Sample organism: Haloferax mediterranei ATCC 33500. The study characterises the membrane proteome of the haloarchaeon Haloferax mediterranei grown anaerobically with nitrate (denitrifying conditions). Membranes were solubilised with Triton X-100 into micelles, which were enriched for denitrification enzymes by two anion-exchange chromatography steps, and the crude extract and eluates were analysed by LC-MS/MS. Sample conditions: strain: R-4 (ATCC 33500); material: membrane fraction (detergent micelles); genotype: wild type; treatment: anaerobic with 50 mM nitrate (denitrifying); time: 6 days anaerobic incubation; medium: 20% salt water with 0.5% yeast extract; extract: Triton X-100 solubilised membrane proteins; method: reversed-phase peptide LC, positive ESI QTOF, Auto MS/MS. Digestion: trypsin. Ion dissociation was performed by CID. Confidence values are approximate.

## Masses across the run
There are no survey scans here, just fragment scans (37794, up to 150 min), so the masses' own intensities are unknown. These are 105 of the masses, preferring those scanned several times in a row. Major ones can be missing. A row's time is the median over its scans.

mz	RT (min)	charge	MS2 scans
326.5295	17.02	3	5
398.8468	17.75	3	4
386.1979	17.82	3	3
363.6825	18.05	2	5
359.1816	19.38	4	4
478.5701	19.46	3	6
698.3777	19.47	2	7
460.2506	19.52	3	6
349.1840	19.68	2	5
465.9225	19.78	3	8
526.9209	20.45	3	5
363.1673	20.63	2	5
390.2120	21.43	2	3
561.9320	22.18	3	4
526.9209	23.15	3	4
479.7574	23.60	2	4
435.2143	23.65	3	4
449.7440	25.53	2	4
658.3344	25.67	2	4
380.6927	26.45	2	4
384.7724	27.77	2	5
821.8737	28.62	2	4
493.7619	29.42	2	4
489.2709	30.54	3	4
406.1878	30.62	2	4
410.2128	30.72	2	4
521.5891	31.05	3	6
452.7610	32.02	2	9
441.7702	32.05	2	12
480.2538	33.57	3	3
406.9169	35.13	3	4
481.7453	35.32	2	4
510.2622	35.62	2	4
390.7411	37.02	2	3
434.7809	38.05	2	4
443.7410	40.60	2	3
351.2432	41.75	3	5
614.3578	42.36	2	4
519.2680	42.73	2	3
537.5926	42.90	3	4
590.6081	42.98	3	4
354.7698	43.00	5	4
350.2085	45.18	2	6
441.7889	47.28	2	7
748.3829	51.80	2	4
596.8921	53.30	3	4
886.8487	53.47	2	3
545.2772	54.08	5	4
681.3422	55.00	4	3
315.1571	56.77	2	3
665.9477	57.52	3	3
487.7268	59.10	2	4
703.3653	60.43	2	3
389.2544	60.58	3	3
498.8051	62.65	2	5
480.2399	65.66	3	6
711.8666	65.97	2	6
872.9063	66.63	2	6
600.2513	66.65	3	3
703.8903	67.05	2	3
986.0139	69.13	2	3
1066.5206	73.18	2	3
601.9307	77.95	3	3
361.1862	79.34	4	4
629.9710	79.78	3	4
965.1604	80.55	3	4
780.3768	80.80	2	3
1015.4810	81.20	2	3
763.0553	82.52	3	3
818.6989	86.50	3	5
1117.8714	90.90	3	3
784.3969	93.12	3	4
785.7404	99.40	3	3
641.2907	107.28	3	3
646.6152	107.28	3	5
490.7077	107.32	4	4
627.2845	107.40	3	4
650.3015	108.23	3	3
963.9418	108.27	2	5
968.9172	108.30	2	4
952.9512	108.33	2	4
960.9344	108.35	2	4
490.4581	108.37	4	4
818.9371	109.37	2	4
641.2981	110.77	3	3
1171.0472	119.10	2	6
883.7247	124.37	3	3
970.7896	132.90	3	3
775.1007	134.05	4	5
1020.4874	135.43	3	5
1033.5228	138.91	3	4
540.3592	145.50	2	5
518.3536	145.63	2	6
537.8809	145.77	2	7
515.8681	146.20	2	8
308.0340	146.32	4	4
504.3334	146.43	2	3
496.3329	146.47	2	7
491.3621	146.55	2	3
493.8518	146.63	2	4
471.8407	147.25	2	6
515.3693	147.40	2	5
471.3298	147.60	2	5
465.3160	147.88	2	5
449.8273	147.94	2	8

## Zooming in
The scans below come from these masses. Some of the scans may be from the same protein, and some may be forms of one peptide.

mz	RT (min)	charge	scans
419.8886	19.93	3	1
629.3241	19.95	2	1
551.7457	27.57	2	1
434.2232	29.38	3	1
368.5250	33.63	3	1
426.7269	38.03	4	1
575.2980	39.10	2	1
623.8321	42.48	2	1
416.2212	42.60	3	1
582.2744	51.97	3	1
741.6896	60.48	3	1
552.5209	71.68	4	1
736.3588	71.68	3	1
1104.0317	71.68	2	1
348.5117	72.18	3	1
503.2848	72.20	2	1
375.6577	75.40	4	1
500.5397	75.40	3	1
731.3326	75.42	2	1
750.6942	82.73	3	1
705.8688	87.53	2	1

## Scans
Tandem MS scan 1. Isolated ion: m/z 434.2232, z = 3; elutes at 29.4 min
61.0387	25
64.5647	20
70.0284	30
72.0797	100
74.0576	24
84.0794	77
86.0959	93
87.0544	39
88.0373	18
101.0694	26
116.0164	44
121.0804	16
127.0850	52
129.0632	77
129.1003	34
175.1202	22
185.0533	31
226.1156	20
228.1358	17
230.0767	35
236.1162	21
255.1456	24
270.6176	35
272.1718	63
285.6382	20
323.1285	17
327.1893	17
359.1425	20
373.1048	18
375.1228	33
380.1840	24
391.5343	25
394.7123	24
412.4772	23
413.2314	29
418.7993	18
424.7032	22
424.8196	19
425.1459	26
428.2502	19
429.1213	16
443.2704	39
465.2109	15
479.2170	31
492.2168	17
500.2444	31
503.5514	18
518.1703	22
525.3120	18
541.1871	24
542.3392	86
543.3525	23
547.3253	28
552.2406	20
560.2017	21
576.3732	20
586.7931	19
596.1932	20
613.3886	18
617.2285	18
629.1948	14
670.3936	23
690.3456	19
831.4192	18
Best candidate: GAINDC(cam)GAVK(carb)PR 90%
From: Small ribosomal subunit protein uS8 (rps8P, I3R7P4)
Fragment annotation:
ion	m/z
V immonium	72.0797
L/I immonium	86.0959
N immonium	87.0544
a2	101.0694
y1	175.1202
internal GAV	228.1358
y2-17	255.1456
y2	272.1718
y6-17^2+	327.1893
y10^3+	391.5343
y3	443.2704
y4-17	525.3120
y4	542.3392
y10^2+	586.7931
y5	613.3886
y6	670.3936

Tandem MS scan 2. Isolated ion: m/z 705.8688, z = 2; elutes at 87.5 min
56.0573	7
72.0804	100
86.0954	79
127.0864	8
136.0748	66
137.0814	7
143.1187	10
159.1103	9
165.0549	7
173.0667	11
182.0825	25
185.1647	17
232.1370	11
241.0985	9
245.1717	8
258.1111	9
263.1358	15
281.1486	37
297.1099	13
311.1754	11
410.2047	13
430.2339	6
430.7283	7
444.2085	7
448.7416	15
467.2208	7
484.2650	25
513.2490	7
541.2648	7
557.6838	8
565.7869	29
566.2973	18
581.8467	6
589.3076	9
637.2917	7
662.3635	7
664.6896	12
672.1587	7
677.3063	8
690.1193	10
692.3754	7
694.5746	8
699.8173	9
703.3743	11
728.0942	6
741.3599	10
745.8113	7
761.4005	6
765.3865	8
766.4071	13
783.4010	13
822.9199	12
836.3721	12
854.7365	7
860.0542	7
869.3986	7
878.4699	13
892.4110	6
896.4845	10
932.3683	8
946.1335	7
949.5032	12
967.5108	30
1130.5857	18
Best candidate: EQGIGGQIIAYVY 99%
From: Small ribosomal subunit protein uS8 (rps8P, I3R7P4)
Fragment annotation:
ion	m/z
V immonium	72.0804
L/I immonium	86.0954
Y immonium	136.0748
y1	182.0825
b2	258.1111
y2	281.1486
b4-18	410.2047
y3	444.2085
b5-18	467.2208
b8-18	765.3865
b8	783.4010
b9-18	878.4699
b9	896.4845
b10-18	949.5032
b10	967.5108
b11	1130.5857

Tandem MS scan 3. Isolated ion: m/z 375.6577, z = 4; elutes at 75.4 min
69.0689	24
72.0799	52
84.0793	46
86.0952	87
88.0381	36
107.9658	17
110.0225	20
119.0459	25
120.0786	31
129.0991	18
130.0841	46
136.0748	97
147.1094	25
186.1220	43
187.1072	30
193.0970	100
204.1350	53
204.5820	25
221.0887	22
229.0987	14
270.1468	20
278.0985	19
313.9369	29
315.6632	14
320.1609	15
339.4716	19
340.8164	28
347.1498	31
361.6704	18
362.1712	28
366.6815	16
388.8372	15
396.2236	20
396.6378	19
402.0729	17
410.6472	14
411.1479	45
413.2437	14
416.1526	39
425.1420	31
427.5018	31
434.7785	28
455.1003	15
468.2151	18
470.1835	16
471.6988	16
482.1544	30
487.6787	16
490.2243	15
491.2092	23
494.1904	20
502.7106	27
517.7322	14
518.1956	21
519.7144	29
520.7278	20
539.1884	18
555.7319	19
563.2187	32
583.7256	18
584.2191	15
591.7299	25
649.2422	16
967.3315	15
Best candidate: no peptide assigned

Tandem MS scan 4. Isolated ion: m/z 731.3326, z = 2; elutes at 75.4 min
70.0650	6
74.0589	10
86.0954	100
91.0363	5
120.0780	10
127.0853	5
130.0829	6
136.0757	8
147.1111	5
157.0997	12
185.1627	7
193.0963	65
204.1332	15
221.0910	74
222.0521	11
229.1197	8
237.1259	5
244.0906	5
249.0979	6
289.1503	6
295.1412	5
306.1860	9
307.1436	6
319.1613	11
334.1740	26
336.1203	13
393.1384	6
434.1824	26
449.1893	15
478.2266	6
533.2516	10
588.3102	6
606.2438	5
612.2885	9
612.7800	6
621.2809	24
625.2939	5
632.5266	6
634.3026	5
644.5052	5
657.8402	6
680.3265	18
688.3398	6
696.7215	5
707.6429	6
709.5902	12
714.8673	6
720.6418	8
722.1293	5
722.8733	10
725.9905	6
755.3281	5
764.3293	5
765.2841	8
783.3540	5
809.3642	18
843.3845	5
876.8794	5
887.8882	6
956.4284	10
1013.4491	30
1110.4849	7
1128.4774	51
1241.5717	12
Best candidate: GYIDGFEFVDDGK 99%
From: Small ribosomal subunit protein uS8 (rps8P, I3R7P4)
Fragment annotation:
ion	m/z
L/I immonium	86.0954
F immonium	120.0780
y1-17	130.0829
Y immonium	136.0757
y1	147.1111
a2	193.0963
y2	204.1332
b2	221.0910
y3	319.1613
b3	334.1740
y4	434.1824
y5	533.2516
y11-18^2+	612.2885
y11-17^2+	612.7800
y11^2+	621.2809
y6	680.3265
b7-18	764.3293
y7	809.3642
y8	956.4284
y9	1013.4491
y10-18	1110.4849
y10	1128.4774
y11	1241.5717

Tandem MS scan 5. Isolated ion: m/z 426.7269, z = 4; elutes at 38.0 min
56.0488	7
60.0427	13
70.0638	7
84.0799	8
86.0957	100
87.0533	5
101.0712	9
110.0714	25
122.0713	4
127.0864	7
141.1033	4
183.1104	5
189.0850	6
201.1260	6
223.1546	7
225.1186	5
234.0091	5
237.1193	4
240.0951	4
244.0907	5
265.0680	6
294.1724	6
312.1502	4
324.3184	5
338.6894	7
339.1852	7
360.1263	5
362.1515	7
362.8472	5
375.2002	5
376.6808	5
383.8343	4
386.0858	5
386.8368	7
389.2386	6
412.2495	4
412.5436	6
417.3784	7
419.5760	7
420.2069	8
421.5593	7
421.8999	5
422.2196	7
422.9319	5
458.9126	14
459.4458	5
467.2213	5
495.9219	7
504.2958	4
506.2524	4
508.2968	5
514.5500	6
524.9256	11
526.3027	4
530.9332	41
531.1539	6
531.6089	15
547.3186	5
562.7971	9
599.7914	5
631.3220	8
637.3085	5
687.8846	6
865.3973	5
Best candidate: LSEIHINEQNHTIR 99%
From: Uncharacterized protein (HFX_2239, I3R6R7)
Fragment annotation:
ion	m/z
L/I immonium	86.0957
Q immonium	101.0712
H immonium	110.0714
b2-18	183.1104
b2	201.1260
internal NE	244.0907
b3-18	312.1502
precursor-18^4+	422.2196
y11^3+	458.9126
internal SEIH	467.2213
y8^2+	506.2524
y4-18	508.2968
y4	526.3027
y13^3+	530.9332
y9^2+	562.7971
y10^2+	631.3220

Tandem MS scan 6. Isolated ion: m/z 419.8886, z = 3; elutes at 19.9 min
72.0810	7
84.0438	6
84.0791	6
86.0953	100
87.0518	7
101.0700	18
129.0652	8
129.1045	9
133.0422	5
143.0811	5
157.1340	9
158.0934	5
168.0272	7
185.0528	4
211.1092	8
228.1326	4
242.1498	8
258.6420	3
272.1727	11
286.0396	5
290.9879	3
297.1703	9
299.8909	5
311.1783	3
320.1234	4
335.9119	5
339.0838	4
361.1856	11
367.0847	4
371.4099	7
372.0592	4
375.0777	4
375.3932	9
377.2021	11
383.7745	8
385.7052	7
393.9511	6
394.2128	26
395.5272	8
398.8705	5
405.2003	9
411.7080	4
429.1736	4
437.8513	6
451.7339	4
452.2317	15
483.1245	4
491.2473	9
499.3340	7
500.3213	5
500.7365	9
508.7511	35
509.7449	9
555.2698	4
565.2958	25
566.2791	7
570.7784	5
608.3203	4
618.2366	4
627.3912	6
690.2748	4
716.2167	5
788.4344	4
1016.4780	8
Relative to scan 1, the neutral mass is about 43.00 Da lighter. The peaks in common include that scan's y2. Shifted by that mass, divided by the ion's charge: scan 1's y4 to 499.3340, y6 to 627.3912, y10^2+ to 565.2958.
Best candidate: GAINDC(cam)GAVKPR 90%
From: Small ribosomal subunit protein uS8 (rps8P, I3R7P4)
Fragment annotation:
ion	m/z
V immonium	72.0810
L/I immonium	86.0953
a2	101.0700
b2	129.0652
C(cam) immonium	133.0422
y1-17	158.0934
internal IN	228.1326
b3	242.1498
y2	272.1727
y7-17^2+	385.7052
y7^2+	394.2128
y8^2+	451.7339
y4	499.3340
y9^2+	508.7511
y10^2+	565.2958
y6	627.3912
y9	1016.4780

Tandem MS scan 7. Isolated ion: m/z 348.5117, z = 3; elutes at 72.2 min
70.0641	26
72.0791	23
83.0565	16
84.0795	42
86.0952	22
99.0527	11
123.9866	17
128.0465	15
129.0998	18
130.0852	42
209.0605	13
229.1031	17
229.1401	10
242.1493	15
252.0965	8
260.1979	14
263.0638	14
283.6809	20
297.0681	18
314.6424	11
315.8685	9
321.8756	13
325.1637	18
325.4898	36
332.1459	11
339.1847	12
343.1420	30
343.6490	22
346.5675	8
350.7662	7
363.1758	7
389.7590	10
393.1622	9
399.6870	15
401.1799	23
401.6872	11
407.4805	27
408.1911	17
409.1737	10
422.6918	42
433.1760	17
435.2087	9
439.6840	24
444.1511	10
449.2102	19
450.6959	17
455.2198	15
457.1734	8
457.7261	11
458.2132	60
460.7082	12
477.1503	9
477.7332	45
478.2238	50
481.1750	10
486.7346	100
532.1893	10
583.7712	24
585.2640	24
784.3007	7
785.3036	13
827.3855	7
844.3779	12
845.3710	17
Best candidate: not identified

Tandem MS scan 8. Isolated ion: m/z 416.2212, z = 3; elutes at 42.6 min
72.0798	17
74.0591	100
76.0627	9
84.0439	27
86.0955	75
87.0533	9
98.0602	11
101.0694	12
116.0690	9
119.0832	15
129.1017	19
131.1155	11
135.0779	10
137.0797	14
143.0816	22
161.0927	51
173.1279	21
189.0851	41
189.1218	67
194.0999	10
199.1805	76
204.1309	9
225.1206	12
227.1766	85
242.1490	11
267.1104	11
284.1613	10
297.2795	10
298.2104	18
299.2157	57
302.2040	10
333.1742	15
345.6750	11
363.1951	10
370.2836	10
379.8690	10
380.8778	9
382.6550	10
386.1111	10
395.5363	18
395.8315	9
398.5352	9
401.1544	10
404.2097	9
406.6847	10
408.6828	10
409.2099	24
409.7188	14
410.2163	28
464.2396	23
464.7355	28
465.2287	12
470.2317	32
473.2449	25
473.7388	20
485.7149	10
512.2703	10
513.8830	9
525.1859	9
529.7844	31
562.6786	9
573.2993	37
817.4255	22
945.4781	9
Best candidate: TSLQTFVHEGK 99%
From: DUF7847 domain-containing protein (HFX_6481, I3RBI7)
Fragment annotation:
ion	m/z
V immonium	72.0798
y1^2+	74.0591
E-18 immonium	84.0439
L/I immonium	86.0955
Q immonium	101.0694
y1-18	129.1017
a2	161.0927
b2	189.0851
y2	204.1309
internal LQ	242.1490
b3-18	284.1613
y3	333.1742
y7^2+	409.2099
precursor-18^3+	410.2163
y8-18^2+	464.2396
y8-17^2+	464.7355
y4	470.2317
y8^2+	473.2449
y9^2+	529.7844
y10^2+	573.2993
y7	817.4255
y8	945.4781

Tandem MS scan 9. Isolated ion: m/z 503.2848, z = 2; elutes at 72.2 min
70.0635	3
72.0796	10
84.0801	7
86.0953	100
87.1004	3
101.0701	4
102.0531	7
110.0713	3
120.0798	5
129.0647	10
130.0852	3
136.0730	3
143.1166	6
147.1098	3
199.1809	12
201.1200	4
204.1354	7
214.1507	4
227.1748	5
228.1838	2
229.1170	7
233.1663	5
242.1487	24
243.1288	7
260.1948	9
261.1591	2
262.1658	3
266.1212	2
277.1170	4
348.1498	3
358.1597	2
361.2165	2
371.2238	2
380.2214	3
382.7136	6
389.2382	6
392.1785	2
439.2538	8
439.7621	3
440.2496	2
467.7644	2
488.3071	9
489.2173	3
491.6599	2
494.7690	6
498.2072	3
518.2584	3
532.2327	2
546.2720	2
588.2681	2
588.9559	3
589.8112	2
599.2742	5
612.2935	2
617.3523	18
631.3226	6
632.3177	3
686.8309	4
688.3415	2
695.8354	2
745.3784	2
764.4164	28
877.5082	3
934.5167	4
Best candidate: AGLFEVELK 99%
From: Small ribosomal subunit protein uS8 (rps8P, I3R7P4)
Fragment annotation:
ion	m/z
V immonium	72.0796
K-17 immonium	84.0801
L/I immonium	86.0953
a2	101.0701
E immonium	102.0531
F immonium	120.0798
b2	129.0647
y1-17	130.0852
internal EV	229.1170
internal LF-28	233.1663
b3	242.1487
y2	260.1948
internal LF	261.1591
internal FE	277.1170
internal EVE	358.1597
y3-18	371.2238
y6^2+	382.7136
y3	389.2382
y7^2+	439.2538
y8^2+	467.7644
y4	488.3071
precursor-17^2+	494.7690
b5	518.2584
y5	617.3523
y6	764.4164
y7	877.5082
y8	934.5167

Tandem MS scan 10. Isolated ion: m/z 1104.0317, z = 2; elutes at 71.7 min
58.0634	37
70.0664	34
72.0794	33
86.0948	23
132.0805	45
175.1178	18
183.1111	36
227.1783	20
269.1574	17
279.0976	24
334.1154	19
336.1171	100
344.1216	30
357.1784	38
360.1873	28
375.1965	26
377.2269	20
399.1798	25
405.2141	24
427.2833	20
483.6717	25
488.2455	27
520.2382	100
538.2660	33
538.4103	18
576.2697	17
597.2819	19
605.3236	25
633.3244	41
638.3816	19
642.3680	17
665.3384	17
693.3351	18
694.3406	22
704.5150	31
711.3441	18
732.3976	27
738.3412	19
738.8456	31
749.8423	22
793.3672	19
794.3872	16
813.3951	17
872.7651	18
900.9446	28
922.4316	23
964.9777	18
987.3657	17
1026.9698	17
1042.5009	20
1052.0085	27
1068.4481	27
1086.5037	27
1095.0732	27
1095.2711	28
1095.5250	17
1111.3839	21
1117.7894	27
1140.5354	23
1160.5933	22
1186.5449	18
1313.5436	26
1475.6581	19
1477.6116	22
Best candidate: DYGALIVTTSHGVMSHYEAR 99%
From: Small ribosomal subunit protein uS8 (rps8P, I3R7P4)
Fragment annotation:
ion	m/z
V immonium	72.0794
L/I immonium	86.0948
y1	175.1178
b2	279.0976
b3	336.1171
y3	375.1965
internal YGAL	405.2141
b5	520.2382
y4	538.2660
a6	605.3236
b6	633.3244
b7	732.3976
y13^2+	738.3412
y13^2+ isotope	738.8456
y16^2+	900.9446
y18^2+	964.9777
precursor-17^2+	1095.5250
y10	1186.5449
y13	1475.6581

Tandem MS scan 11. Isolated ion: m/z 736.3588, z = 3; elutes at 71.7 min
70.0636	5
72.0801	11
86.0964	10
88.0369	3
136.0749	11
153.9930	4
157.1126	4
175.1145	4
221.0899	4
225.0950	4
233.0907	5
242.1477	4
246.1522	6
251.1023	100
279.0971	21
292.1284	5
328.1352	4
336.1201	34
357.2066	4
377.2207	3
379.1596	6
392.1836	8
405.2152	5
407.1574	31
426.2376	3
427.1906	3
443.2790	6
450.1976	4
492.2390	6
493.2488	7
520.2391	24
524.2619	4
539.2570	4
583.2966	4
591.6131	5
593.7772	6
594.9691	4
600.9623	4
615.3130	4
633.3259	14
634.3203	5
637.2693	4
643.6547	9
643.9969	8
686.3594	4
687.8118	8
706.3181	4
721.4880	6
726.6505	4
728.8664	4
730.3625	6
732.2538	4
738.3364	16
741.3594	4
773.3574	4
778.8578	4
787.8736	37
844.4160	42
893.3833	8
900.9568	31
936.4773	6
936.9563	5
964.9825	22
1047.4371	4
Same neutral mass as scan 10, at another charge and at about the same time. Shared peaks include scan 10's b2, b3, b5, b6, y13^2+, y16^2+ and y18^2+.
Best candidate: DYGALIVTTSHGVMSHYEAR 99%
From: Small ribosomal subunit protein uS8 (rps8P, I3R7P4)
Fragment annotation:
ion	m/z
V immonium	72.0801
L/I immonium	86.0964
Y immonium	136.0749
internal YG	221.0899
internal GAL	242.1477
y2	246.1522
a2	251.1023
b2	279.0971
internal YGA	292.1284
b3	336.1201
a4	379.1596
internal YGAL	405.2152
b4	407.1574
internal TTSH	427.1906
b5	520.2391
y10^2+	593.7772
b6-18	615.3130
b6	633.3259
y12^2+	687.8118
precursor-18^3+	730.3625
y13^2+	738.3364
y14-18^2+	778.8578
y14^2+	787.8736
y15^2+	844.4160
y7	893.3833
y16^2+	900.9568
y17^2+	936.4773
y18^2+	964.9825

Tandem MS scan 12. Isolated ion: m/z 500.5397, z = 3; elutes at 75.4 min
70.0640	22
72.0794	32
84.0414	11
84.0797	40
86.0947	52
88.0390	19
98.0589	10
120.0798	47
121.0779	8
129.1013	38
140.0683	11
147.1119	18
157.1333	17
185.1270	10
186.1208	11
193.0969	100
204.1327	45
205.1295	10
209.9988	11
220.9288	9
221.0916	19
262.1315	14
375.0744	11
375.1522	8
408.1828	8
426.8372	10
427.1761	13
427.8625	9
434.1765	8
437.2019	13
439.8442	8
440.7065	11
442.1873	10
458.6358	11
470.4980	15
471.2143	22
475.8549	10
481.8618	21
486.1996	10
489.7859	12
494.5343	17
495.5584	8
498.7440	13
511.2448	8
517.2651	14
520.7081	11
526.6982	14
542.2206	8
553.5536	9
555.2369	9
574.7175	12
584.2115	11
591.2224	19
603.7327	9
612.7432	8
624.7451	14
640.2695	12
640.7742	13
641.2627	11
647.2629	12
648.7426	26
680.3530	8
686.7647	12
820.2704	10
Best candidate: GYIDGFEFVDDGK, carrying a calcium ion in place of two protons (+37.947 Da) at an undetermined site 40%
From: Small ribosomal subunit protein uS8 (rps8P, I3R7P4), if the peptide is right
Fragment annotation:
ion	m/z
V immonium	72.0794
K-17 immonium	84.0797
L/I immonium	86.0947
D immonium	88.0390
F immonium	120.0798
y1-18	129.1013
y1	147.1119
y2-18	186.1208
a2	193.0969
y2	204.1327
b2	221.0916
y11^3+	427.1761
precursor-18^3+	494.5343
y10-18^2+	574.7175
y11^2+	640.2695
y11^2+ isotope	640.7742
b7	820.2704

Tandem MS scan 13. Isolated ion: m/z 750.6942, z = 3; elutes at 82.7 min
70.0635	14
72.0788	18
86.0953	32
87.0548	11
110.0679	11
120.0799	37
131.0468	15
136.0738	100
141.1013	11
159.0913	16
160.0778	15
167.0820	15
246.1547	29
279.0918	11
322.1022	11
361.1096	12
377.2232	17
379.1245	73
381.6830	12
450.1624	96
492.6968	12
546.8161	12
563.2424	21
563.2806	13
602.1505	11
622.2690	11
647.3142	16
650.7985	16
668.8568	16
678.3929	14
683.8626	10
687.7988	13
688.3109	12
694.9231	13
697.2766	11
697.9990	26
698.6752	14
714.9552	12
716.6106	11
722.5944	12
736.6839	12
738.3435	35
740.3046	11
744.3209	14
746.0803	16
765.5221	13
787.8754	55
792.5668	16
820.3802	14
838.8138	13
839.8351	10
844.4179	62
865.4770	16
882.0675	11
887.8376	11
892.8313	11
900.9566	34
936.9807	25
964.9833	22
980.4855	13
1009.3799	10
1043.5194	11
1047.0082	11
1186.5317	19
Best candidate: (carb)-DYGALIVTTSHGVMSHYEAR 35%
From: Small ribosomal subunit protein uS8 (rps8P, I3R7P4), if the peptide is right
Fragment annotation:
ion	m/z
V immonium	72.0788
L/I immonium	86.0953
a1	131.0468
Y immonium	136.0738
y2	246.1547
b2	322.1022
b3-18	361.1096
b3	379.1245
y6^2+	381.6830
b4	450.1624
b5	563.2424
y13^2+	738.3435
y14^2+	787.8754
y15^2+	844.4179
y16^2+	900.9566
y18^2+	964.9833
y10	1186.5317

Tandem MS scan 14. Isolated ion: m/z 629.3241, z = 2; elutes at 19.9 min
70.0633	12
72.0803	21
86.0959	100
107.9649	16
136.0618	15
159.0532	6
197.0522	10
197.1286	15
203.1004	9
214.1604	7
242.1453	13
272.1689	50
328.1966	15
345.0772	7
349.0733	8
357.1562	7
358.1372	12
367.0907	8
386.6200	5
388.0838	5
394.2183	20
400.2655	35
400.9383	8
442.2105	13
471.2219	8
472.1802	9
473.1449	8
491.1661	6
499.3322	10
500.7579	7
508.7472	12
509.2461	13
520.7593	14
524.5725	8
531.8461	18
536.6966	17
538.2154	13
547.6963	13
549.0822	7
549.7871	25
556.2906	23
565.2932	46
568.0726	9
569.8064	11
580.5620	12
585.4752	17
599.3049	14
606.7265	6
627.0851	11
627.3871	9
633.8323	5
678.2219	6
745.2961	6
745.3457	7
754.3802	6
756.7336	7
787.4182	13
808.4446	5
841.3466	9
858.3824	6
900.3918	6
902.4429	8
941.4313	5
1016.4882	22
Same neutral mass as scan 6, at another charge and at about the same time. Recurring here: that scan's b3, y2, y4, y6, y7^2+, y9, y9^2+ and y10^2+.
Best candidate: GAINDC(cam)GAVKPR 99%
From: Small ribosomal subunit protein uS8 (rps8P, I3R7P4)
Fragment annotation:
ion	m/z
P immonium	70.0633
V immonium	72.0803
L/I immonium	86.0959
b3	242.1453
y2	272.1689
y7^2+	394.2183
y3	400.2655
b5	471.2219
y4	499.3322
y9^2+	508.7472
y9^2+ isotope	509.2461
y10-18^2+	556.2906
y10^2+	565.2932
y6	627.3871
y7	787.4182
b9-17	841.3466
b9	858.3824
y8	902.4429
y9	1016.4882

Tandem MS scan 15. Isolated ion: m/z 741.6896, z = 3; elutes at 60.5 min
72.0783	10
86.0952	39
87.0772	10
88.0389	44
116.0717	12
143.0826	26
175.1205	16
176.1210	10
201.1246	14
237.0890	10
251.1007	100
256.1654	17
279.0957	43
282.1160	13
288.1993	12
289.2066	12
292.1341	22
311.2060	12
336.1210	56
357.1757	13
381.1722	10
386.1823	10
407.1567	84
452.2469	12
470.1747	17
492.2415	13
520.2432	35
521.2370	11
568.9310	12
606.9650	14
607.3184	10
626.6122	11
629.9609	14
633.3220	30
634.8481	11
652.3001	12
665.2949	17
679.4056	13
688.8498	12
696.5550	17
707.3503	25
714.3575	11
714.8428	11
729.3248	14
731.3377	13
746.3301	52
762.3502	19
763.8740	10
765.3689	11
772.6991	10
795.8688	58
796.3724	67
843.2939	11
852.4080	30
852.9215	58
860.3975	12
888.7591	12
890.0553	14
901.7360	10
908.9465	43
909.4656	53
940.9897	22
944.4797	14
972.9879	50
Relative to scan 11, the neutral mass is about 15.99 Da heavier. Shared peaks include scan 11's b2, b3, b4, b5 and b6. Moved by the same mass, divided by the ion's charge: that scan's y13^2+ to 746.3301, y14^2+ to 795.8688, y15^2+ to 852.4080, y16^2+ to 908.9465, y17^2+ to 944.4797.
Best candidate: DYGALIVTTSHGVM(ox)SHYEAR 90%
From: Small ribosomal subunit protein uS8 (rps8P, I3R7P4)
Fragment annotation:
ion	m/z
V immonium	72.0783
L/I immonium	86.0952
a1	88.0389
y1	175.1205
internal VT	201.1246
a2	251.1007
b2	279.0957
b3	336.1210
b4	407.1567
a5	492.2415
b5	520.2432
y4-17	521.2370
b6	633.3220
y13^2+	746.3301
y6	762.3502
y14-64^2+	763.8740
y14^2+	795.8688
y14^2+ isotope	796.3724
y15^2+	852.4080
y16^2+	908.9465
y17^2+	944.4797
y18^2+	972.9879

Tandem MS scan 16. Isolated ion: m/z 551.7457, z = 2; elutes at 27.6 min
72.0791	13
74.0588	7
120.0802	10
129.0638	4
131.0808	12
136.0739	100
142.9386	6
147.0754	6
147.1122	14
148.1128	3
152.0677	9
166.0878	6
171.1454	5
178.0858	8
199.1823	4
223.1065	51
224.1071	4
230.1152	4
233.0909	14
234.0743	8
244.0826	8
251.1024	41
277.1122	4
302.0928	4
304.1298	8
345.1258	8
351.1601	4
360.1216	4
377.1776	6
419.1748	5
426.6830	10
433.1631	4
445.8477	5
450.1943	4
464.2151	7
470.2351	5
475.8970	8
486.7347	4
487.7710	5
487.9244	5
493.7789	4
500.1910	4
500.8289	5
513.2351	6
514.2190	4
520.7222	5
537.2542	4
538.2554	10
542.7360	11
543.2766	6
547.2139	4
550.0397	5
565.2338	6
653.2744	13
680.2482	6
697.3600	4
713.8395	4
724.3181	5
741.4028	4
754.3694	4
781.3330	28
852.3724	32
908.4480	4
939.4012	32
Best candidate: YSAGADDFEK 90%
From: Small ribosomal subunit protein uS8 (rps8P, I3R7P4)
Fragment annotation:
ion	m/z
F immonium	120.0802
internal AG	129.0638
Y immonium	136.0739
y1	147.1122
a2	223.1065
b2-18	233.0909
b2	251.1024
b3-18	304.1298
y8^2+	426.6830
b5	450.1943
y4	538.2554
precursor-18^2+	542.7360
b6-18	547.2139
b6	565.2338
y5	653.2744
b7	680.2482
y6	724.3181
y7	781.3330
y8	852.3724
y9	939.4012

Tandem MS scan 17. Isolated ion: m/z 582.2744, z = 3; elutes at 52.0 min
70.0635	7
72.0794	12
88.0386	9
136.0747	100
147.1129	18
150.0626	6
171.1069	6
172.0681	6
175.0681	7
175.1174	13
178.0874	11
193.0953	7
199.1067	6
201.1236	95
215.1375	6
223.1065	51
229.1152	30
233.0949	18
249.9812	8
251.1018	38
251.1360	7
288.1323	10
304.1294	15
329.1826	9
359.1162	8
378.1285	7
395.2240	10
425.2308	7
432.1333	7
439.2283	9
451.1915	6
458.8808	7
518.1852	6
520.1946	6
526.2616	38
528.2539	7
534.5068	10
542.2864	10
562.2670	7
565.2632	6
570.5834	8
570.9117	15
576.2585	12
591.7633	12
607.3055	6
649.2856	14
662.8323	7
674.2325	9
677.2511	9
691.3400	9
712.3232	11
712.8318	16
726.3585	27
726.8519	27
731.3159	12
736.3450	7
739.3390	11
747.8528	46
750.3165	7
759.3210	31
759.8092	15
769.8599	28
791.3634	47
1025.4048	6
Best candidate: YSAGADDFEKWEK(carb)R 20% or YSAGADDFEK(carb)WEKR 20%
Positional isomers that this scan does not fully resolve.
From: Small ribosomal subunit protein uS8 (rps8P, I3R7P4), if the peptide is right
Fragment annotation for the leading candidate:
ion	m/z
D immonium	88.0386
Y immonium	136.0747
y1	175.1174
a2	223.1065
b2-18	233.0949
b2	251.1018
b3-18	304.1294
internal GADD	359.1162
internal DDF	378.1285
y5^2+	395.2240
precursor-18^3+	576.2585
y11^2+	712.3232
y12-17^2+	739.3390
y12^2+	747.8528
y13^2+	791.3634

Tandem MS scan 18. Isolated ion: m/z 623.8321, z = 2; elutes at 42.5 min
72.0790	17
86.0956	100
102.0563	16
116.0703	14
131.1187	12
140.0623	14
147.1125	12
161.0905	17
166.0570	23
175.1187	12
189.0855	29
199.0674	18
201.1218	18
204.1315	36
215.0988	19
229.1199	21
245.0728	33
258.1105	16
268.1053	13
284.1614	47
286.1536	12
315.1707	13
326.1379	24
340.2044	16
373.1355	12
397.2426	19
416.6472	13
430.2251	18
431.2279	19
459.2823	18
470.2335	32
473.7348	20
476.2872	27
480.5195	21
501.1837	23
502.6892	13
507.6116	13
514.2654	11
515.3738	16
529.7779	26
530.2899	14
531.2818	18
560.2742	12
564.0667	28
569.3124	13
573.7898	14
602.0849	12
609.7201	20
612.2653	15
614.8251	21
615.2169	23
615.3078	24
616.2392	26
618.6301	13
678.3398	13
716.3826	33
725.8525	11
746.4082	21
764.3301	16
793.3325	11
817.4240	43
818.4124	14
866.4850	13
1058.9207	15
The same neutral mass as scan 8, at another charge and at about the same time. The peaks in common include that scan's b2, y2, y4, y7 and y9^2+.
Best candidate: TSLQTFVHEGK 90%
From: DUF7847 domain-containing protein (HFX_6481, I3RBI7)
Fragment annotation:
ion	m/z
V immonium	72.0790
L/I immonium	86.0956
y1	147.1125
a2	161.0905
b2	189.0855
y2	204.1315
b3-18	284.1614
y3-18	315.1707
b4	430.2251
y4	470.2335
y9^2+	529.7779
b5	531.2818
y5	569.3124
precursor-18^2+	614.8251
precursor-17^2+	615.3078
b6	678.3398
y6	716.3826
y7	817.4240

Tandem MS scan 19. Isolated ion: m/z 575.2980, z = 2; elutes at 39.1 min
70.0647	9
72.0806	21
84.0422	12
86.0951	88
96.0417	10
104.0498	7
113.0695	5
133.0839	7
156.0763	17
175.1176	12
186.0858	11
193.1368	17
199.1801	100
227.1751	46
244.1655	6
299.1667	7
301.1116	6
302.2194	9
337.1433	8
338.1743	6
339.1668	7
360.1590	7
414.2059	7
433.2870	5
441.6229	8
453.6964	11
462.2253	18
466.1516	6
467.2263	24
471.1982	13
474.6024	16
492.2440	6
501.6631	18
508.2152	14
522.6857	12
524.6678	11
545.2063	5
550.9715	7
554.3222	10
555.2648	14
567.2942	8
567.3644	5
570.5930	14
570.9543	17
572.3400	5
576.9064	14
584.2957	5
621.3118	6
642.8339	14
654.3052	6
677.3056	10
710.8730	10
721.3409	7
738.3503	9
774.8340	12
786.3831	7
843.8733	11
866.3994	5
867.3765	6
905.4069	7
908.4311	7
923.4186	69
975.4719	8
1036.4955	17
Best candidate: ILGQDGVEYR 99%
From: Uncharacterized protein (HFX_2239, I3R6R7)
Fragment annotation:
ion	m/z
V immonium	72.0806
L/I immonium	86.0951
y1	175.1176
internal GQ	186.0858
a2	199.1801
b2	227.1751
internal GQD	301.1116
y8-17^2+	453.6964
y3	467.2263
b6	584.2957
y6	738.3503
y7	866.3994
y8-18	905.4069
y8	923.4186
b9	975.4719
y9	1036.4955

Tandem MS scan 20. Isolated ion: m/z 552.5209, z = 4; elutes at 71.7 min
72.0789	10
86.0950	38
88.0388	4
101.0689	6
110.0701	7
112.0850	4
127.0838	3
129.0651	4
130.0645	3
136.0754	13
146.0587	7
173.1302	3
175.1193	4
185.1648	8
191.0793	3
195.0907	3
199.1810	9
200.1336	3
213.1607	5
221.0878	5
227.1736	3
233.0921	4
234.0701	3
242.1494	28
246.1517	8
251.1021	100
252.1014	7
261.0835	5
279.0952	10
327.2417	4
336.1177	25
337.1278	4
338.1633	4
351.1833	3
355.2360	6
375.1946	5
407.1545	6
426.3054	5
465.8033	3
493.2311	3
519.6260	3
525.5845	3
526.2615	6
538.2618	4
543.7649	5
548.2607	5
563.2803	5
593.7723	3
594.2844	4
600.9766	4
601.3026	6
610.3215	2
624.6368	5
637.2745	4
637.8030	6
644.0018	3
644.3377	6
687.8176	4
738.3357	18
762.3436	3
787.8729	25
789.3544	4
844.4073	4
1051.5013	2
Same neutral mass as scan 11, in a different charge state and at about the same time. Recurring here: that scan's b3, b4, y2, y10^2+, y12^2+, y13^2+, y14^2+ and y15^2+.
Best candidate: DYGALIVTTSHGVMSHYEAR 99%
From: Small ribosomal subunit protein uS8 (rps8P, I3R7P4)
Fragment annotation:
ion	m/z
V immonium	72.0789
L/I immonium	86.0950
a1	88.0388
H immonium	110.0701
R-17 immonium	112.0850
internal GA	129.0651
Y immonium	136.0754
y1	175.1193
internal IV-28	185.1648
internal LI-28	199.1810
internal IV	213.1607
internal LI	227.1736
internal GAL	242.1494
y2	246.1517
a2	251.1021
b2-18	261.0835
b2	279.0952
b3	336.1177
y5^2+	338.1633
y3	375.1946
b4	407.1545
y14^3+	525.5845
y4	538.2618
precursor-17^4+	548.2607
y15^3+	563.2803
y10^2+	593.7723
y16^3+	600.9766
y12^2+	687.8176
y13^2+	738.3357
y6	762.3436
y14^2+	787.8729
y15^2+	844.4073

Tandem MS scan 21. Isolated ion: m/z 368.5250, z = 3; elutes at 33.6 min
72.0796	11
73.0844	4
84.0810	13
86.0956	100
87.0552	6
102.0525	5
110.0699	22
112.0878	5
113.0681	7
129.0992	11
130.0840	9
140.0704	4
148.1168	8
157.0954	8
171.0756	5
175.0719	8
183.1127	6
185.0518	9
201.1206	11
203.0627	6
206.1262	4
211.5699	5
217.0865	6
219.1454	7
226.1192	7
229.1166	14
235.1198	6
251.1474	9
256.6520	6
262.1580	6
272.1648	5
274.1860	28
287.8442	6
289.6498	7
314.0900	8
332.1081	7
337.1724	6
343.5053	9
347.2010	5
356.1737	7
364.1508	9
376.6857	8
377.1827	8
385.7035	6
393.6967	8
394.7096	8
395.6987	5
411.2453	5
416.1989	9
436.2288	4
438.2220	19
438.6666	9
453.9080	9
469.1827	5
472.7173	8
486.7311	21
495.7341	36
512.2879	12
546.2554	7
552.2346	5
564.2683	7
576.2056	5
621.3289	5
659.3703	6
Best candidate: LDSEFTHVR 90%
From: Uncharacterized protein (HFX_2239, I3R6R7)
Fragment annotation:
ion	m/z
V immonium	72.0796
L/I immonium	86.0956
H immonium	110.0699
R-17 immonium	112.0878
a2	201.1206
y3^2+	206.1262
b2	229.1166
y4^2+	256.6520
y2	274.1860
internal DSE	332.1081
internal SEF	364.1508
y6-18^2+	385.7035
y6^2+	394.7096
y3	411.2453
y7^2+	438.2220
y8-18^2+	486.7311
y8^2+	495.7341
y4	512.2879
y5	659.3703

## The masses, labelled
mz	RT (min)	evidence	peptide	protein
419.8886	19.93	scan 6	GAINDC(cam)GAVKPR	rps8P
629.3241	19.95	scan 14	GAINDC(cam)GAVKPR	rps8P
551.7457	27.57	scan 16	YSAGADDFEK	rps8P
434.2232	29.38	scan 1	GAINDC(cam)GAVK(carb)PR	rps8P
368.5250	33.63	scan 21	LDSEFTHVR	Uncharacterized protein (I3R6R7)
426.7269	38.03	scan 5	LSEIHINEQNHTIR	Uncharacterized protein (I3R6R7)
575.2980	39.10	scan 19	ILGQDGVEYR	Uncharacterized protein (I3R6R7)
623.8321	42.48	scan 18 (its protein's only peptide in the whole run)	TSLQTFVHEGK	DUF7847 domain-containing protein (I3RBI7) (rests on one peptide)
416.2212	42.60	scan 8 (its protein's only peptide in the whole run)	TSLQTFVHEGK	DUF7847 domain-containing protein (I3RBI7) (rests on one peptide)
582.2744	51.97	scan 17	YSAGADDFEKWEK(carb)R (only a guess)	rps8P, if the peptide is right
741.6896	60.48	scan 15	DYGALIVTTSHGVM(ox)SHYEAR	rps8P
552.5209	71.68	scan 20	DYGALIVTTSHGVMSHYEAR	rps8P
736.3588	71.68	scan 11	DYGALIVTTSHGVMSHYEAR	rps8P
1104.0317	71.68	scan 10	DYGALIVTTSHGVMSHYEAR	rps8P
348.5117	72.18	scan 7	unlabelled	-
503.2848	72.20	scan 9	AGLFEVELK	rps8P
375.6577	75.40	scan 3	unlabelled	-
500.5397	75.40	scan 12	GYIDGFEFVDDGK plus a calcium ion in place of two protons (+37.947 Da), site not determined (only a guess)	rps8P, if the peptide is right
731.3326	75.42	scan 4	GYIDGFEFVDDGK	rps8P
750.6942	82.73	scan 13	(carb)-DYGALIVTTSHGVMSHYEAR (only a guess)	rps8P, if the peptide is right
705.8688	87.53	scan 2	EQGIGGQIIAYVY	rps8P

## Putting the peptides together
- Scans 1, 2, 4, 6, 9, 10, 11, 14, 15, 16 and 20: 6 peptides of Small ribosomal subunit protein uS8 (rps8P, I3R7P4). These scans cover residues 45-88 and 98-130 of its 130 residues. Scans 12, 13 and 17 may belong here too.
- Scans 5, 19 and 21: 3 peptides of Uncharacterized protein (HFX_2239, I3R6R7). These scans cover residues 64-72, 77-86 and 209-222 of its 286 residues.